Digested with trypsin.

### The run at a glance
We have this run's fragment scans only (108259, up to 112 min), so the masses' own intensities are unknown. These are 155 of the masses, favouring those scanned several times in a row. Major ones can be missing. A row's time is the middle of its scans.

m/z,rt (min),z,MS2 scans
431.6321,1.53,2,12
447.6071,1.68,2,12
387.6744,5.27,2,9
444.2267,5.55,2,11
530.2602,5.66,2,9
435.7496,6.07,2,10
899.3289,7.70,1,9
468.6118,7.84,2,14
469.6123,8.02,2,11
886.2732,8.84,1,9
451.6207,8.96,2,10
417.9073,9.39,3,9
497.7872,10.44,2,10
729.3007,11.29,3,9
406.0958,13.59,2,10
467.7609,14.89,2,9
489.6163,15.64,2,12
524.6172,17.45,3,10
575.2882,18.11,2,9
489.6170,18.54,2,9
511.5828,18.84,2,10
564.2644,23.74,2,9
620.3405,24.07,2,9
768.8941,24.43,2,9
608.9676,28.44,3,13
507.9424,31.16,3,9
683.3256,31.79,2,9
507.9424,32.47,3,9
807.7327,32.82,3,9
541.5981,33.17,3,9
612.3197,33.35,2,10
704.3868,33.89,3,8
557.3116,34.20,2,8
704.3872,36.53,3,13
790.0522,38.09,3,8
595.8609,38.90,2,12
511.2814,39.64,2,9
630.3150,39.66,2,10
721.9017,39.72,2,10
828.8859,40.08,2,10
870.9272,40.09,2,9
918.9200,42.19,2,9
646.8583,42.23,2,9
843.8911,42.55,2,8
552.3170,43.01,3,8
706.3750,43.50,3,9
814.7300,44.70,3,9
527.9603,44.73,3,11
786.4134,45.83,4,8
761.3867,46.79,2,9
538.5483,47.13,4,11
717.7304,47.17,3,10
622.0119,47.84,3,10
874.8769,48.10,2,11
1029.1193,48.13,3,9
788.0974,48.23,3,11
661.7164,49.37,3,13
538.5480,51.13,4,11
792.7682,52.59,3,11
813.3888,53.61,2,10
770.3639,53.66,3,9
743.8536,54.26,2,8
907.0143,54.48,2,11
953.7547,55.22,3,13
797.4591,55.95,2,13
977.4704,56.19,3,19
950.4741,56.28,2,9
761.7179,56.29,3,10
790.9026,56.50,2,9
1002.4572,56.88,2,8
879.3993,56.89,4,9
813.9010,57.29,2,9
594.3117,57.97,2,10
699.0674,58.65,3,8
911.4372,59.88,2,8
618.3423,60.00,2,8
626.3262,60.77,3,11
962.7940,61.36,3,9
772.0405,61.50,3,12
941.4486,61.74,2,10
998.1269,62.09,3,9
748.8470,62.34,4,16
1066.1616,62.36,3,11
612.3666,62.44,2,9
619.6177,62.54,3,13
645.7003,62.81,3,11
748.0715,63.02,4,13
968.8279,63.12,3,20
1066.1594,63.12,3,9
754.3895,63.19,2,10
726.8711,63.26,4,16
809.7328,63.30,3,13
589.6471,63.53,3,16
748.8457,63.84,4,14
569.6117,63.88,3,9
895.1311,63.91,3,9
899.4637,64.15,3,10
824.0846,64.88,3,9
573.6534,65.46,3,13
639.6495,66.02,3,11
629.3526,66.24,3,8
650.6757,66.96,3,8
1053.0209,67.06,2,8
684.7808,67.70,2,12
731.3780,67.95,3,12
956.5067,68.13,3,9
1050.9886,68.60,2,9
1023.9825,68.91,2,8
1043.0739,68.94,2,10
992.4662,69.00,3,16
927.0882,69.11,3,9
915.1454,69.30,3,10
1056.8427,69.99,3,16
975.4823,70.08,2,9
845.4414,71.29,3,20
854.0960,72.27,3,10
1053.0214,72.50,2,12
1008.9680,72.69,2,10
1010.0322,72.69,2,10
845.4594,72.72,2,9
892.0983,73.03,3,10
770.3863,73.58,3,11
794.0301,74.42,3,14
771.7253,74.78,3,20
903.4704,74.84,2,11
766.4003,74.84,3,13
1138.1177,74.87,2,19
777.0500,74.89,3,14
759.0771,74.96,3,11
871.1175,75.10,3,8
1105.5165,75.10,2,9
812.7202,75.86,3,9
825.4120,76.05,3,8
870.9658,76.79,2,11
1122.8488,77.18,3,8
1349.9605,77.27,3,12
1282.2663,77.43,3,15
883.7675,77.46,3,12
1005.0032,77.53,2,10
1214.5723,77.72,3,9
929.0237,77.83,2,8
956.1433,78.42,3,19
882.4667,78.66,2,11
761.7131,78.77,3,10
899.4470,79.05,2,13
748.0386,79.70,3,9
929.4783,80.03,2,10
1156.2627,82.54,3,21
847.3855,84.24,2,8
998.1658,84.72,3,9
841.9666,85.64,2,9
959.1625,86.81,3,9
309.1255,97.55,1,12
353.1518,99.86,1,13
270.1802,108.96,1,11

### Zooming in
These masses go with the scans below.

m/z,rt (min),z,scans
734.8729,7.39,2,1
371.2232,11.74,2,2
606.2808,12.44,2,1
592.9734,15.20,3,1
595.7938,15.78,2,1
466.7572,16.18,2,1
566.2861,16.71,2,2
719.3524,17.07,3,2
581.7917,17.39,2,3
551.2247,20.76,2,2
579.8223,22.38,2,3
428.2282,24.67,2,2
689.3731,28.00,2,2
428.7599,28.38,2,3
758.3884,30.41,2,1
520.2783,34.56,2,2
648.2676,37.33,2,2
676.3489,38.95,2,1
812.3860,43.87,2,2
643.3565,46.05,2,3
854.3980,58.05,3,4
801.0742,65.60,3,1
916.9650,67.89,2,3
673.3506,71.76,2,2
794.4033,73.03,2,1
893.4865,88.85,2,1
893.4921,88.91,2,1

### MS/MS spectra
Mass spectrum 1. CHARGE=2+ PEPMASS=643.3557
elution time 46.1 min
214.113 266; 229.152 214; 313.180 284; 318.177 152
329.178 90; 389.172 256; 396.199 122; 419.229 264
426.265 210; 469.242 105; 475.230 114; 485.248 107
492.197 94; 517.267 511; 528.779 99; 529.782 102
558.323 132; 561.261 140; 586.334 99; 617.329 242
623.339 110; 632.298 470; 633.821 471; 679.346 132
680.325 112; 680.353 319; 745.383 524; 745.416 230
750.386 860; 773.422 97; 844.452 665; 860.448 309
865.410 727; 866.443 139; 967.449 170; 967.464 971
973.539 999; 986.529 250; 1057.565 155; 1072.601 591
Call: NVVLDKPYGAPL
ID confidence: 0.99
Identified fragments:
229.152 → y2
617.329 → y6
745.416 → y7
860.448 → y8
973.539 → y9
1072.601 → y10
586.334 → y11++
426.265 → b4
986.529 → b9
1057.565 → b10
485.248 → b9-NH3++

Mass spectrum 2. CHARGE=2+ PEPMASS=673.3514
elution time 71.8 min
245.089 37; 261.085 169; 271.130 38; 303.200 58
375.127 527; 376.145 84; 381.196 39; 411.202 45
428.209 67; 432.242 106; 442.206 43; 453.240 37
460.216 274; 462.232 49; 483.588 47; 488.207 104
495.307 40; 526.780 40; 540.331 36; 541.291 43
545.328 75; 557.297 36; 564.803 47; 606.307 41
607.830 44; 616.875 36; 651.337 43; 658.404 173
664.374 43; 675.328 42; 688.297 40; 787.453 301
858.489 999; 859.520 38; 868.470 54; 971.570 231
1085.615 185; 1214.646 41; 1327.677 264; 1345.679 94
Call: MENIAEILEGVK
ID confidence: 0.99
Identified fragments:
303.200 → y3
432.242 → y4
545.328 → y5
658.404 → y6
787.453 → y7
858.489 → y8
971.570 → y9
1085.615 → y10
1214.646 → y11
607.830 → y11++
261.085 → b2
375.127 → b3
488.207 → b4
688.297 → b6
460.216 → a4
428.209 → int(ENIA)

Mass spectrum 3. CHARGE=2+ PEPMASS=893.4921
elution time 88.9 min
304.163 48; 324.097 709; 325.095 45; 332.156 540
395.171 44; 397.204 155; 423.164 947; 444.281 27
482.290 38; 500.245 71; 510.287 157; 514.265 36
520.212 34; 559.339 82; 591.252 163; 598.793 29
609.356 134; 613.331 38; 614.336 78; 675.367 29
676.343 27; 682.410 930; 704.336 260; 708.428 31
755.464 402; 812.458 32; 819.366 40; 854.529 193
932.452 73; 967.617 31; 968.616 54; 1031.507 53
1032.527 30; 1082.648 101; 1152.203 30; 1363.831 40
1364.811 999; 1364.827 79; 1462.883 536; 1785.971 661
Call: YC[Carbamidomethyl]VPAIDIVPVVEALK
ID confidence: 0.99
Identified fragments:
559.339 → y5
755.464 → y7
854.529 → y8
967.617 → y9
1082.648 → y10
1363.831 → y13
682.410 → y13++
1462.883 → y14
324.097 → b2
423.164 → b3
520.212 → b4
591.252 → b5
704.336 → b6
819.366 → b7
932.452 → b8
1031.507 → b9
395.171 → a3
676.343 → a6
1785.971 → p
397.204 → int(PAID)
510.287 → int(PAIDI)
609.356 → int(PAIDIV)

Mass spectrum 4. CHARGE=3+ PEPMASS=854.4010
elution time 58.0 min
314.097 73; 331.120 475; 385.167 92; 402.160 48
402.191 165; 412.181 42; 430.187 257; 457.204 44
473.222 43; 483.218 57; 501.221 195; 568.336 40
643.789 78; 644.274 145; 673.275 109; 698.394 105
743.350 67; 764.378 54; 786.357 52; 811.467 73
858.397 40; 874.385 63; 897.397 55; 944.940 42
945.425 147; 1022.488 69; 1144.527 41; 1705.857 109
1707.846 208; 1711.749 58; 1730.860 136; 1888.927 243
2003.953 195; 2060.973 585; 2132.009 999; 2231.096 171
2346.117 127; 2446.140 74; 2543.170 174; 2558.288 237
Call: TNDVAGDGTTTATVLTQAMVQEGMK + a sodium ion in place of a proton (+21.982 Da) (site open)
ID confidence: 0.40
Identified fragments:
1144.527 → y10
1730.860 → y16
1888.927 → y18
2003.953 → y19
2060.973 → y20
2132.009 → y21
2231.096 → y22
2346.117 → y23
331.120 → b3
430.187 → b4
501.221 → b5
673.275 → b7
897.397 → y8-H2O
1022.488 → y20-NH3++
314.097 → b3-NH3
412.181 → b4-H2O
483.218 → b5-H2O

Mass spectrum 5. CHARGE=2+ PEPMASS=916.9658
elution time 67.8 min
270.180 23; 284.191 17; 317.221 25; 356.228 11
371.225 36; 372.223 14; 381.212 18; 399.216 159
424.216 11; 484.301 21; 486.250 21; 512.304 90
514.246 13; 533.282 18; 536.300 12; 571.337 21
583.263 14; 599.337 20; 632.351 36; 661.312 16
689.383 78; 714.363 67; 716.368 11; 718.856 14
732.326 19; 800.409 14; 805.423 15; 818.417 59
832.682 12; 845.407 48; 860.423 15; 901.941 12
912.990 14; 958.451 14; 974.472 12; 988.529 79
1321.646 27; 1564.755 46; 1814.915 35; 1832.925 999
Call: IGVEISDMGLEGVSEGIK
ID confidence: 0.99
Identified fragments:
317.221 → y3
632.351 → y6
689.383 → y7
818.417 → y8
988.529 → y10
1321.646 → y13
661.312 → y13++
860.423 → y17++
270.180 → b3
512.304 → b5
599.337 → b6
714.363 → b7
845.407 → b8
800.409 → y8-H2O
486.250 → y10-NH3++
381.212 → b4-H2O
1832.925 → p

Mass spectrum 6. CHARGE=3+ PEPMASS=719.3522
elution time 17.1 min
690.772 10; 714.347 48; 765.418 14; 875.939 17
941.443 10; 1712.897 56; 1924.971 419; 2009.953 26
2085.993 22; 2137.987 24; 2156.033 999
Call: AC[Carbamidomethyl]PDNRPQMATVRPGVMQK
ID confidence: 0.85
Identified fragments:
1712.897 → y15
1924.971 → y17
941.443 → b17++
2009.953 → b18
2156.033 → p

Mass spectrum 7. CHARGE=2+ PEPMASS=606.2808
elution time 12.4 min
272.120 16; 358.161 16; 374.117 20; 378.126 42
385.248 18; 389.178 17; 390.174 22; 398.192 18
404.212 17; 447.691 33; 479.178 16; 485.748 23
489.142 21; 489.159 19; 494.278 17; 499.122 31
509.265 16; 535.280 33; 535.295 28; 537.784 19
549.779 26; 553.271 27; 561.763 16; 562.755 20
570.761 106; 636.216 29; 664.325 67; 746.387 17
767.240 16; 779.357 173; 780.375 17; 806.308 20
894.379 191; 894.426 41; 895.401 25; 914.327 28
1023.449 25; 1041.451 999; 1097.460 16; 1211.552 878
Call: AVFDDEEMKK
ID confidence: 0.99
Identified fragments:
535.295 → y4
664.325 → y5
779.357 → y6
390.174 → y6++
894.379 → y7
447.691 → y7++
1041.451 → y8
570.761 → y9++
806.308 → b7
1023.449 → y8-H2O
561.763 → y9-H2O++
1211.552 → p
374.117 → int(DEE)
378.126 → int(FDD)
489.142 → int(DDEE)

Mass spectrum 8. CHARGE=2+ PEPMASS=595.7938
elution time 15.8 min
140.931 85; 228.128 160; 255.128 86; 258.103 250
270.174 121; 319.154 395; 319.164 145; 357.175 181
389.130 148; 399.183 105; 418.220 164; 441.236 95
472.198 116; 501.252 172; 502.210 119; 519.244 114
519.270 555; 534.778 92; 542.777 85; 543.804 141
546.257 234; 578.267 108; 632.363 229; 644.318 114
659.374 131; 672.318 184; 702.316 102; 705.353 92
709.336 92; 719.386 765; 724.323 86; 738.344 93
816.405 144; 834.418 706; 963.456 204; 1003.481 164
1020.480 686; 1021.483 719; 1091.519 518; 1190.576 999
Call: VAGEDSITVDGK
ID confidence: 0.99
Identified fragments:
319.164 → y3
519.270 → y5
632.363 → y6
719.386 → y7
834.418 → y8
963.456 → y9
1020.480 → y10
1091.519 → y11
546.257 → y11++
357.175 → b4
472.198 → b5
672.318 → b7
816.405 → y8-H2O
644.318 → a7
389.130 → int(GEDS)
1021.483 → y10 13C

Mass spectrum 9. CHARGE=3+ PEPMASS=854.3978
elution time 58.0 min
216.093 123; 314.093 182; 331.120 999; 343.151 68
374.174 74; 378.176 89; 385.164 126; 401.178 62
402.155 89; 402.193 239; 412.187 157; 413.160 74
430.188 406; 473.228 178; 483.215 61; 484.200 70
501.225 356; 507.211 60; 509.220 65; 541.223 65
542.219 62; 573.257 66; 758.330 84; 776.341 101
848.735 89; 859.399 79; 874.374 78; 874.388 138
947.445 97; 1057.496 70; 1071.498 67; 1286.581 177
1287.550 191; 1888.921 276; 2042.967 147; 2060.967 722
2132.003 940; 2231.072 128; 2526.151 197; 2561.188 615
Call: not identified

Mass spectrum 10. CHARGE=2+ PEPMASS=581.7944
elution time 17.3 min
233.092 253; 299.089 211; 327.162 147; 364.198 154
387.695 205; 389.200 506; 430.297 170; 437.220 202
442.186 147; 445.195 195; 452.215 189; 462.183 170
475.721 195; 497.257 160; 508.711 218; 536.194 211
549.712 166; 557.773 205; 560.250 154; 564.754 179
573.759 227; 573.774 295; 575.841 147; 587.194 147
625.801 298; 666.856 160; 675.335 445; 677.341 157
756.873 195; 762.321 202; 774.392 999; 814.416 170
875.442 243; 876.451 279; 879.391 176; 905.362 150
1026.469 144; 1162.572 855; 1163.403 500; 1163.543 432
Call: SSITPTLGGDSK
ID confidence: 0.75
Identified fragments:
677.341 → y7
774.392 → y8
875.442 → y9
389.200 → b4
814.416 → b9
445.195 → y5-H2O

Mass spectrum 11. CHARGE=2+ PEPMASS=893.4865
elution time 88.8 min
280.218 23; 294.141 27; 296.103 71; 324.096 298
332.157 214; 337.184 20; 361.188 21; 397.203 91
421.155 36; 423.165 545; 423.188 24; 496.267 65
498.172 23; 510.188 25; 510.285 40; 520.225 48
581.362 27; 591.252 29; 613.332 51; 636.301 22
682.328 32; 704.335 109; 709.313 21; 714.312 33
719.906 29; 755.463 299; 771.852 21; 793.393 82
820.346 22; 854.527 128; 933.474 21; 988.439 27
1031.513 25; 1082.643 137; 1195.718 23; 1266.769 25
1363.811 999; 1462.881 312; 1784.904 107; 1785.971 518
The same precursor as scan 3 and at about the same time. Shared peaks include scan 3's b5, b6, b9, y7, y8, y10, y13 and y14.
Call: YC[Carbamidomethyl]VPAIDIVPVVEALK
ID confidence: 0.90
Identified fragments:
755.463 → y7
854.527 → y8
1082.643 → y10
1195.718 → y11
1266.769 → y12
1363.811 → y13
1462.881 → y14
324.096 → b2
423.165 → b3
520.225 → b4
591.252 → b5
704.335 → b6
1031.513 → b9
296.103 → a2
1785.971 → p
397.203 → int(PAID)
510.285 → int(PAIDI)

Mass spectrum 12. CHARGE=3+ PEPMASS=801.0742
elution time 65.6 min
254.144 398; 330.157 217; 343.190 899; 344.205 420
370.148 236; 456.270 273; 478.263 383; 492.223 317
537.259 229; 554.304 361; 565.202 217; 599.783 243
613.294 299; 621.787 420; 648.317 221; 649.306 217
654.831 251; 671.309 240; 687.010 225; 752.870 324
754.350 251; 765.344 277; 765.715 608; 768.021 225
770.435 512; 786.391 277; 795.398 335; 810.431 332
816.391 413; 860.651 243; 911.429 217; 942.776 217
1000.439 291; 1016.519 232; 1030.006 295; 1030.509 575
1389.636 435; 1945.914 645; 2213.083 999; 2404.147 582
Call: MTHISTGGGASLEFLEGKELPGVA
ID confidence: 0.90
Identified fragments:
343.190 → y4
456.270 → y5
770.435 → y8
1016.519 → y21++
370.148 → b3
671.309 → b6
1000.439 → b11
621.787 → b13++
1389.636 → b14
816.391 → b16++
1945.914 → b19
1030.006 → b20++
2213.083 → b22
795.398 → p-NH3+++
1030.509 → b20++ 13C

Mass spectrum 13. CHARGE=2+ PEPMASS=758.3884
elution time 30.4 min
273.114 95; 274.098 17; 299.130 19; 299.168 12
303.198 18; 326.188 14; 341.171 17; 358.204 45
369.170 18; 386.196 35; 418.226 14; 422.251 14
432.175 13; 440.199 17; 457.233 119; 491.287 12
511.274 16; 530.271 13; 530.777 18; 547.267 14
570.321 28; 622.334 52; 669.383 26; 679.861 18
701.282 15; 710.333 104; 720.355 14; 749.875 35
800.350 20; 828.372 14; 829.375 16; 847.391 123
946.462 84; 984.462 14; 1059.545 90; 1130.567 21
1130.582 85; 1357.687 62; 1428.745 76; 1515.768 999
Call: SAANLIVEEED[Carbamidomethyl]LR
ID confidence: 0.10
Also possible: SAANLIVE[Carbamidomethyl]EEDLR (confidence 0.10); SAANLIVEE[Carbamidomethyl]EDLR (confidence 0.10); SAANLIVEEE[Carbamidomethyl]DLR (confidence 0.10)
Identified fragments for the leading candidate:
847.391 → y6
946.462 → y7
1059.545 → y8
530.271 → y8++
1357.687 → y11
1428.745 → y12
457.233 → b5
570.321 → b6
669.383 → b7
829.375 → y6-H2O
749.875 → p-NH3++
1515.768 → p

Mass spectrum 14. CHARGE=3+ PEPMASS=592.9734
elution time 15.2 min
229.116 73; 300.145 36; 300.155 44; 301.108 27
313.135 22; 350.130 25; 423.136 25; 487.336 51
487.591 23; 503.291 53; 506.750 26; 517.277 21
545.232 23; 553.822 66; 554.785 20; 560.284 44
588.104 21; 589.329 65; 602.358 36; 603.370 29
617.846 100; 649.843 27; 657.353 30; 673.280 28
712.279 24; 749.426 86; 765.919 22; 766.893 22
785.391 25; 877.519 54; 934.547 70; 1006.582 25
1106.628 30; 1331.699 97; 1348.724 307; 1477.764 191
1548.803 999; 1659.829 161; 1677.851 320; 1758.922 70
Call: VEAENGATAGKFDLAKR
ID confidence: 0.99
Identified fragments:
487.336 → y4
602.358 → y5
749.426 → y6
877.519 → y7
934.547 → y8
503.291 → y9++
1106.628 → y10
553.822 → y10++
589.329 → y11++
617.846 → y12++
1348.724 → y13
1477.764 → y14
1548.803 → y15
1677.851 → y16
229.116 → b2
300.155 → b3
1331.699 → y13-NH3
1659.829 → y16-H2O

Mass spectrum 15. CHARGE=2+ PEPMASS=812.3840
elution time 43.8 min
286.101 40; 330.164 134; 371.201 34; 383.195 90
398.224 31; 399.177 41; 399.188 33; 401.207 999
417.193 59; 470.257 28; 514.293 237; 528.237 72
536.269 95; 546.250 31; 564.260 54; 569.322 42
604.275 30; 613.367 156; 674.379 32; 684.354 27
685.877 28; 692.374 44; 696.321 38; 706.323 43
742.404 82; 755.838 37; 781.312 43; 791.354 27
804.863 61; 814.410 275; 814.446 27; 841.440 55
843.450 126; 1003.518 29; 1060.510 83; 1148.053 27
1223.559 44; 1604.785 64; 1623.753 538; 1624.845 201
Call: ITDSFGC[Carbamidomethyl]TEVIPER
ID confidence: 0.99
Identified fragments:
401.207 → y3
514.293 → y4
613.367 → y5
742.404 → y6
843.450 → y7
1060.510 → y9
755.838 → y13++
330.164 → b3
417.193 → b4
564.260 → b5
781.312 → b7
1223.559 → b11
383.195 → y3-H2O
696.321 → y12-H2O++
399.188 → b4-H2O
546.250 → b5-H2O
536.269 → a5
1623.753 → p

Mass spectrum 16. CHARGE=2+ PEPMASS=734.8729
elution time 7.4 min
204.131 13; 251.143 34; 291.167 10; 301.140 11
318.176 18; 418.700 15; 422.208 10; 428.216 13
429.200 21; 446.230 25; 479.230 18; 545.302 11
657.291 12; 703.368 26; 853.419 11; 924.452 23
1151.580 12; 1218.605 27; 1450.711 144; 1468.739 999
Call: HLGNGSSISAVQNGK
ID confidence: 0.90
Identified fragments:
204.131 → y2
318.176 → y3
446.230 → y4
545.302 → y5
703.368 → y7
1218.605 → y13
422.208 → b4
479.230 → b5
853.419 → b9
924.452 → b10
1151.580 → b12
418.700 → b9-NH3++
1468.739 → p

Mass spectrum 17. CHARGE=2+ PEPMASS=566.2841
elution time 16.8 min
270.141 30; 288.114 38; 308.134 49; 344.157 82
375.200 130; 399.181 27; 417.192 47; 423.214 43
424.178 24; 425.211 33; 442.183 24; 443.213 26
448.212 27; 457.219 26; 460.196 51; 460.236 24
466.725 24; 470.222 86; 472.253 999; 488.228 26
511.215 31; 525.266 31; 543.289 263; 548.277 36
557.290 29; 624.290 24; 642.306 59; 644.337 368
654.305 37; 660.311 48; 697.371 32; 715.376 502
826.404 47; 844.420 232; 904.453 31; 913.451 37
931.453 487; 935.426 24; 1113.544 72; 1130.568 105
Call: SLSEATAPPMK
ID confidence: 0.99
Identified fragments:
375.200 → y3
472.253 → y4
543.289 → y5
644.337 → y6
715.376 → y7
844.420 → y8
931.453 → y9
417.192 → b4
488.228 → b5
660.311 → b7
697.371 → y7-H2O
826.404 → y8-H2O
457.219 → y9-H2O++
270.141 → b3-H2O
399.181 → b4-H2O
470.222 → b5-H2O
642.306 → b7-H2O
460.236 → a5
288.114 → int(SEA)

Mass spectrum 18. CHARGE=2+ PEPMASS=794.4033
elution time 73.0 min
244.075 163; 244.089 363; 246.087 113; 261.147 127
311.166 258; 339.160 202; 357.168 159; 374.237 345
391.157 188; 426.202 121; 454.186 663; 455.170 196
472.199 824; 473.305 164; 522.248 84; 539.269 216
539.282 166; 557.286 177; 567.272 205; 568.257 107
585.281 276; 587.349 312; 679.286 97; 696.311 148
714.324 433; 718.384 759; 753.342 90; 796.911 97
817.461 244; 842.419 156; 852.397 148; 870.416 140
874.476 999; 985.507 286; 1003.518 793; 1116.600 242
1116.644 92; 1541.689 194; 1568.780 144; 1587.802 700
Call: ENLDIEGVMNVLNK
ID confidence: 0.99
Identified fragments:
374.237 → y3
473.305 → y4
587.349 → y5
718.384 → y6
817.461 → y7
874.476 → y8
1003.518 → y9
1116.600 → y10
244.089 → b2
472.199 → b4
585.281 → b5
714.324 → b6
870.416 → b8
985.507 → y9-H2O
339.160 → b3-H2O
454.186 → b4-H2O
455.170 → b4-NH3
567.272 → b5-H2O
568.257 → b5-NH3
696.311 → b6-H2O
753.342 → b7-H2O
852.397 → b8-H2O
557.286 → a5
842.419 → a8
1587.802 → p
246.087 → int(MN)

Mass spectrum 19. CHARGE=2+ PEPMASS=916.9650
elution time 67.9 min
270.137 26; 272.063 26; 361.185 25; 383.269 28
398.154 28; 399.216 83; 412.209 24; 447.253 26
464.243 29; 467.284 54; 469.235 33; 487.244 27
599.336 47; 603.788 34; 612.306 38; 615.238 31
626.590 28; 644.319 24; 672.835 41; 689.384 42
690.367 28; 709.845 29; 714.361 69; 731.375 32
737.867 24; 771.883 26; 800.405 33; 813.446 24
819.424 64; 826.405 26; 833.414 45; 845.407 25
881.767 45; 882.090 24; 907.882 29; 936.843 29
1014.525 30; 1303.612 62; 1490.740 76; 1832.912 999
Same precursor as scan 5 and at about the same time. Recurring here: scan 5's b6, b7, b8 and y7.
Call: IGVEISDMGLEGVSEGIK
ID confidence: 0.90
Identified fragments:
689.384 → y7
399.216 → b4
599.336 → b6
714.361 → b7
845.407 → b8
800.405 → y8-H2O
1303.612 → y13-H2O
1832.912 → p

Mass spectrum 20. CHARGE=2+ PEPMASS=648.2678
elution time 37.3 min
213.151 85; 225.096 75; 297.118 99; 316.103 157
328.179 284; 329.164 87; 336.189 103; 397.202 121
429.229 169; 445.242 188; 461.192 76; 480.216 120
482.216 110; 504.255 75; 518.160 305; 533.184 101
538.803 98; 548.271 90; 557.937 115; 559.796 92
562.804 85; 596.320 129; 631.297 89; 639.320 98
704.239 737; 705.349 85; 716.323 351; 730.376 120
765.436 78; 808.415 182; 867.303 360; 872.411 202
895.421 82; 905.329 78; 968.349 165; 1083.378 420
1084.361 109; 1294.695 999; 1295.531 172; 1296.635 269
Call: VLDTYWSDHC[Carbamidomethyl]
ID confidence: 0.95
Identified fragments:
316.103 → y2
518.160 → y4
704.239 → y5
867.303 → y6
968.349 → y7
1083.378 → y8
328.179 → b3
429.229 → b4
533.184 → y8-H2O++
1295.531 → p

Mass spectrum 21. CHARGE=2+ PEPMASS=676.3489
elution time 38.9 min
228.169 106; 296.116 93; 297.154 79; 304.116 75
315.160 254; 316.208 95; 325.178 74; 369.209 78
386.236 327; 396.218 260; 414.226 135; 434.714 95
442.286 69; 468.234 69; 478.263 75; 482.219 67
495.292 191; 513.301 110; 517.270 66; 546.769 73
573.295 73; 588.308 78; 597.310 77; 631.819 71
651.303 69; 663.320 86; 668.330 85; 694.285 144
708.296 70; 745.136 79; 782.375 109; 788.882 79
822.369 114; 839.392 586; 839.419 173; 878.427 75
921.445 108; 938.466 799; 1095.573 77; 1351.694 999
Call: ASVGVVGNGDHNLI
ID confidence: 0.90
Identified fragments:
668.330 → y6
782.375 → y7
839.392 → y8
938.466 → y9
597.310 → y12++
315.160 → b4
414.226 → b5
513.301 → b6
651.303 → y6-NH3
822.369 → y8-NH3
921.445 → y9-NH3
588.308 → y12-H2O++
631.819 → y13-H2O++
297.154 → b4-H2O
396.218 → b5-H2O
495.292 → b6-H2O
386.236 → a5

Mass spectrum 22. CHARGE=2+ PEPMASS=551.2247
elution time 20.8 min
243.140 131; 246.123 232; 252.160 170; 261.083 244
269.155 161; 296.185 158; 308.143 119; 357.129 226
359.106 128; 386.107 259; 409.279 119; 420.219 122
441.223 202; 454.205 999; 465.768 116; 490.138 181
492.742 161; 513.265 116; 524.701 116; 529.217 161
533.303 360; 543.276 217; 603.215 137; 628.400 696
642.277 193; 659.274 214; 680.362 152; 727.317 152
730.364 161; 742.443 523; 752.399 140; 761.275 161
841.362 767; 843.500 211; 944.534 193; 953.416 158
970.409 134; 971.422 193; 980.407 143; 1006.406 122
Call: MENC[Carbamidomethyl]IFC[Carbamidomethyl]K
ID confidence: 0.95
Identified fragments:
454.205 → y3
727.317 → y5
841.362 → y6
970.409 → y7
357.129 → b3-H2O

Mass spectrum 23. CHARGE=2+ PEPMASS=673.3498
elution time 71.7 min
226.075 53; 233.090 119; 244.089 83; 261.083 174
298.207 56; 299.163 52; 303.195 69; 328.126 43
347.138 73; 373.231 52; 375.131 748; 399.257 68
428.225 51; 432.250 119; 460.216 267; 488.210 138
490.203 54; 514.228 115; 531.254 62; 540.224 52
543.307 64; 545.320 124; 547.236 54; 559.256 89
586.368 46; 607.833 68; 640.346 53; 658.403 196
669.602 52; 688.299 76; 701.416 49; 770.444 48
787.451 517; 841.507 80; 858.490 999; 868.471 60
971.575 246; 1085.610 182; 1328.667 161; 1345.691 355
Same precursor as scan 2 and at about the same time. Recurring here: scan 2's y4, y5, y6, y7, y8, y9, y10 and y11++.
Call: MENIAEILEGVK
ID confidence: 0.99
Identified fragments:
432.250 → y4
545.320 → y5
658.403 → y6
787.451 → y7
858.490 → y8
971.575 → y9
1085.610 → y10
543.307 → y10++
607.833 → y11++
375.131 → b3
488.210 → b4
559.256 → b5
688.299 → b6
770.444 → y7-NH3
233.090 → a2
347.138 → a3
531.254 → a5
1345.691 → p
244.089 → int(EN)

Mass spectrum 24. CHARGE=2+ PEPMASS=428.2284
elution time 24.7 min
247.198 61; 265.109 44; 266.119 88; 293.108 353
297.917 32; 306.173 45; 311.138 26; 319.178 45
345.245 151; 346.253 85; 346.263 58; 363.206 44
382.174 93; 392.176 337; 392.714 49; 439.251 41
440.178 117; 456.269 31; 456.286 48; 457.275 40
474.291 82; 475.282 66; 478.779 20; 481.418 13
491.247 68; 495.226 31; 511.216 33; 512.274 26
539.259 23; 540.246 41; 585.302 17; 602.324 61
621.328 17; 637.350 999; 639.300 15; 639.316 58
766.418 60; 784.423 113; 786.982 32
Call: AFYEVVK
ID confidence: 0.90
Identified fragments:
345.245 → y3
474.291 → y4
637.350 → y5
319.178 → y5++
784.423 → y6
392.714 → y6++
382.174 → b3
511.216 → b4
456.286 → y4-H2O
766.418 → y6-H2O
311.138 → int(FY)
392.176 → int(YEV)
440.178 → int(FYE)
491.247 → int(YEVV)

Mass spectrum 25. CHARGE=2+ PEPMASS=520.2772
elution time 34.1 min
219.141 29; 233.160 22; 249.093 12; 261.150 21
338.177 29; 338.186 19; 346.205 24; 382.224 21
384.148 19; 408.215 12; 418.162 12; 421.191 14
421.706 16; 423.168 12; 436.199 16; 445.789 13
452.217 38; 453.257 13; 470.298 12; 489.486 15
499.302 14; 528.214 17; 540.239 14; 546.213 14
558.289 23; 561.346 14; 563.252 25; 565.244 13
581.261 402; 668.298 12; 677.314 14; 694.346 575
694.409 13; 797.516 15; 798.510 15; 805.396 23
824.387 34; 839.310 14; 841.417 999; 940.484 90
Call: VVFIENYR
ID confidence: 0.99
Identified fragments:
338.186 → y2
452.217 → y3
581.261 → y4
694.346 → y5
841.417 → y6
940.484 → y7
346.205 → b3
563.252 → y4-H2O
677.314 → y5-NH3
824.387 → y6-NH3

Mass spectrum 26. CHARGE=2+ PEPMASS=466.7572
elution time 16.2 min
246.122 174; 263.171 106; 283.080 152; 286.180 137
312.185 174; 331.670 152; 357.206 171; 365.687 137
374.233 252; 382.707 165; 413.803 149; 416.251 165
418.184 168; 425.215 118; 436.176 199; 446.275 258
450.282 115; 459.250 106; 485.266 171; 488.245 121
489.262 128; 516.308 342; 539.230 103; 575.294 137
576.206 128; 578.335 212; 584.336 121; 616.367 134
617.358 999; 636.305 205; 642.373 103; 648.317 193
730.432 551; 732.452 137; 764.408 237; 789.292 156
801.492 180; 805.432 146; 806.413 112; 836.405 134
Call: MAITAAQVK
ID confidence: 0.90
Identified fragments:
374.233 → y3
516.308 → y5
617.358 → y6
730.432 → y7
488.245 → b5
357.206 → y3-NH3

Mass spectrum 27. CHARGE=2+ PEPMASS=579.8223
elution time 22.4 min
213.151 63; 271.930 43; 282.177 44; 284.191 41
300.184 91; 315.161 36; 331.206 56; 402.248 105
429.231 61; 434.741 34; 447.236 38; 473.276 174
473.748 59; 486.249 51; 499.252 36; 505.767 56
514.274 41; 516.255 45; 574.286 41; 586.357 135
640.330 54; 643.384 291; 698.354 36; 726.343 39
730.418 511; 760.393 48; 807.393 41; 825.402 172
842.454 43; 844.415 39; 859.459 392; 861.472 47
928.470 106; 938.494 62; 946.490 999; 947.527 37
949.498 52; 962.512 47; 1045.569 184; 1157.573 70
Call: IVSESGIAAGVR
ID confidence: 0.99
Identified fragments:
331.206 → y3
402.248 → y4
473.276 → y5
586.357 → y6
643.384 → y7
730.418 → y8
859.459 → y9
946.490 → y10
473.748 → y10++
1045.569 → y11
300.184 → b3
429.231 → b4
516.255 → b5
928.470 → y10-H2O
514.274 → y11-H2O++
282.177 → b3-H2O

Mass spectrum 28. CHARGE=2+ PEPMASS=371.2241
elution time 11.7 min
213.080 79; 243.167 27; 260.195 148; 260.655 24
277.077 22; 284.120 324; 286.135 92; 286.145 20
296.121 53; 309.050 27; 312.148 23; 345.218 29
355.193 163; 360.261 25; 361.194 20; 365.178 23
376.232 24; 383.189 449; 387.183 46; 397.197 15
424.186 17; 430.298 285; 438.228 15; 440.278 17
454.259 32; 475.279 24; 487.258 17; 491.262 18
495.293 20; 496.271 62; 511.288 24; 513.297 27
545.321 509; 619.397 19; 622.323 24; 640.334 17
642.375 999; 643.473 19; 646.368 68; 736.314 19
Call: VPDAVIK
ID confidence: 0.85
Identified fragments:
260.195 → y2
430.298 → y4
545.321 → y5
642.375 → y6
312.148 → b3
383.189 → b4
243.167 → y2-NH3
365.178 → b4-H2O
355.193 → a4
284.120 → int(PDA)
286.135 → int(DAV)
496.271 → int(PDAVI)

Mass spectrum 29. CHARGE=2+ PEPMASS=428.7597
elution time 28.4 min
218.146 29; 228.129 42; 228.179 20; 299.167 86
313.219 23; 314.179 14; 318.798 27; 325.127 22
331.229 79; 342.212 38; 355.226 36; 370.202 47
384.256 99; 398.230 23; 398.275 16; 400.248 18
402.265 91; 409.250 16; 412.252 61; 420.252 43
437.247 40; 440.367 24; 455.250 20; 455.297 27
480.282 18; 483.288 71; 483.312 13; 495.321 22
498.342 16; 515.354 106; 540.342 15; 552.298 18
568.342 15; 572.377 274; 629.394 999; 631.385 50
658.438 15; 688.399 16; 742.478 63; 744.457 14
Call: GGLGGIALAK
ID confidence: 0.99
Identified fragments:
218.146 → y2
331.229 → y3
402.265 → y4
515.354 → y5
572.377 → y6
629.394 → y7
742.478 → y8
400.248 → y9++
228.129 → b3
455.250 → b6
313.219 → y3-H2O
384.256 → y4-H2O
437.247 → b6-H2O
420.252 → p-NH3++
299.167 → int(GGIA)

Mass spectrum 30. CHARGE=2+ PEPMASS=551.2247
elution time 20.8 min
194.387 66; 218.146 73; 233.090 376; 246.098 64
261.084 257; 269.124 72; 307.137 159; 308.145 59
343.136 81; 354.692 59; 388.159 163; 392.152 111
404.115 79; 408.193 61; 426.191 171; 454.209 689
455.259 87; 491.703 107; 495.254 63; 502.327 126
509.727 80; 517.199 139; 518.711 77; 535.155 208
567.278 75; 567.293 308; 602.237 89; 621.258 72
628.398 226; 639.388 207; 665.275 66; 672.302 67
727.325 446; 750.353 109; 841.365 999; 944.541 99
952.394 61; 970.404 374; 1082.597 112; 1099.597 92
The same precursor as scan 22 and at about the same time. Shared peaks include that scan's y3, y5, y6 and y7.
Call: MENC[Carbamidomethyl]IFC[Carbamidomethyl]K
ID confidence: 0.99
Identified fragments:
454.209 → y3
567.293 → y4
727.325 → y5
841.365 → y6
970.404 → y7
535.155 → b4
952.394 → y7-H2O
388.159 → int(NC[Carbamidomethyl]I)

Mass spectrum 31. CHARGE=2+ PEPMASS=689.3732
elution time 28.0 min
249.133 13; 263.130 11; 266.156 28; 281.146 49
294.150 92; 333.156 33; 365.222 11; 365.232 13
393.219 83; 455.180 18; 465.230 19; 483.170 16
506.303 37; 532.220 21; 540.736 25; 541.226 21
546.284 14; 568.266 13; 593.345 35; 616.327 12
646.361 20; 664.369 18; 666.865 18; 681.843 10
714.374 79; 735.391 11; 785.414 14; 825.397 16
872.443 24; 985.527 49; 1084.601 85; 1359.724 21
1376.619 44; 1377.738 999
Call: [Carbamidomethyl]-HVVISAPAGNDLK
ID confidence: 0.55
Also possible: H[Carbamidomethyl]VVISAPAGNDLK (confidence 0.15)
Identified fragments for the leading candidate:
546.284 → y5
714.374 → y7
785.414 → y8
872.443 → y9
985.527 → y10
1084.601 → y11
294.150 → b2
393.219 → b3
506.303 → b4
593.345 → b5
664.369 → b6
616.327 → b12++
646.361 → b6-H2O
266.156 → a2
365.232 → a3
1377.738 → p
568.266 → int(PAGNDL)

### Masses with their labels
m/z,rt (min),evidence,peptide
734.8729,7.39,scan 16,HLGNGSSISAVQNGK
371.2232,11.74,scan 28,VPDAVIK
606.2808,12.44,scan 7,AVFDDEEMKK
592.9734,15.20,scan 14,VEAENGATAGKFDLAKR
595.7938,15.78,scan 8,VAGEDSITVDGK
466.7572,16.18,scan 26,MAITAAQVK
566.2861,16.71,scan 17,SLSEATAPPMK
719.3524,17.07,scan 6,AC[Carbamidomethyl]PDNRPQMATVRPGVMQK
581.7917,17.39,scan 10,SSITPTLGGDSK (uncertain)
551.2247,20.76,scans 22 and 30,MENC[Carbamidomethyl]IFC[Carbamidomethyl]K
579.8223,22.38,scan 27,IVSESGIAAGVR
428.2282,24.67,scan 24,AFYEVVK
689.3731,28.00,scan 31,[Carbamidomethyl]-HVVISAPAGNDLK (uncertain)
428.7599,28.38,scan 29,GGLGGIALAK
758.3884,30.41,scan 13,SAANLIVEEED[Carbamidomethyl]LR (only a guess)
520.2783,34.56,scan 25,VVFIENYR
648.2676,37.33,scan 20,VLDTYWSDHC[Carbamidomethyl]
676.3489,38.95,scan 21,ASVGVVGNGDHNLI
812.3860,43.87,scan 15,ITDSFGC[Carbamidomethyl]TEVIPER
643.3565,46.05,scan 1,NVVLDKPYGAPL
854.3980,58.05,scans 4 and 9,TNDVAGDGTTTATVLTQAMVQEGMK + a sodium ion in place of a proton (+21.982 Da) (site open) (only a guess)
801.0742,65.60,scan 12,MTHISTGGGASLEFLEGKELPGVA
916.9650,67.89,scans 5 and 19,IGVEISDMGLEGVSEGIK
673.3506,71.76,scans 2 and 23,MENIAEILEGVK
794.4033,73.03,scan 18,ENLDIEGVMNVLNK
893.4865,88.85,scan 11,YC[Carbamidomethyl]VPAIDIVPVVEALK
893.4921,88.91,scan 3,YC[Carbamidomethyl]VPAIDIVPVVEALK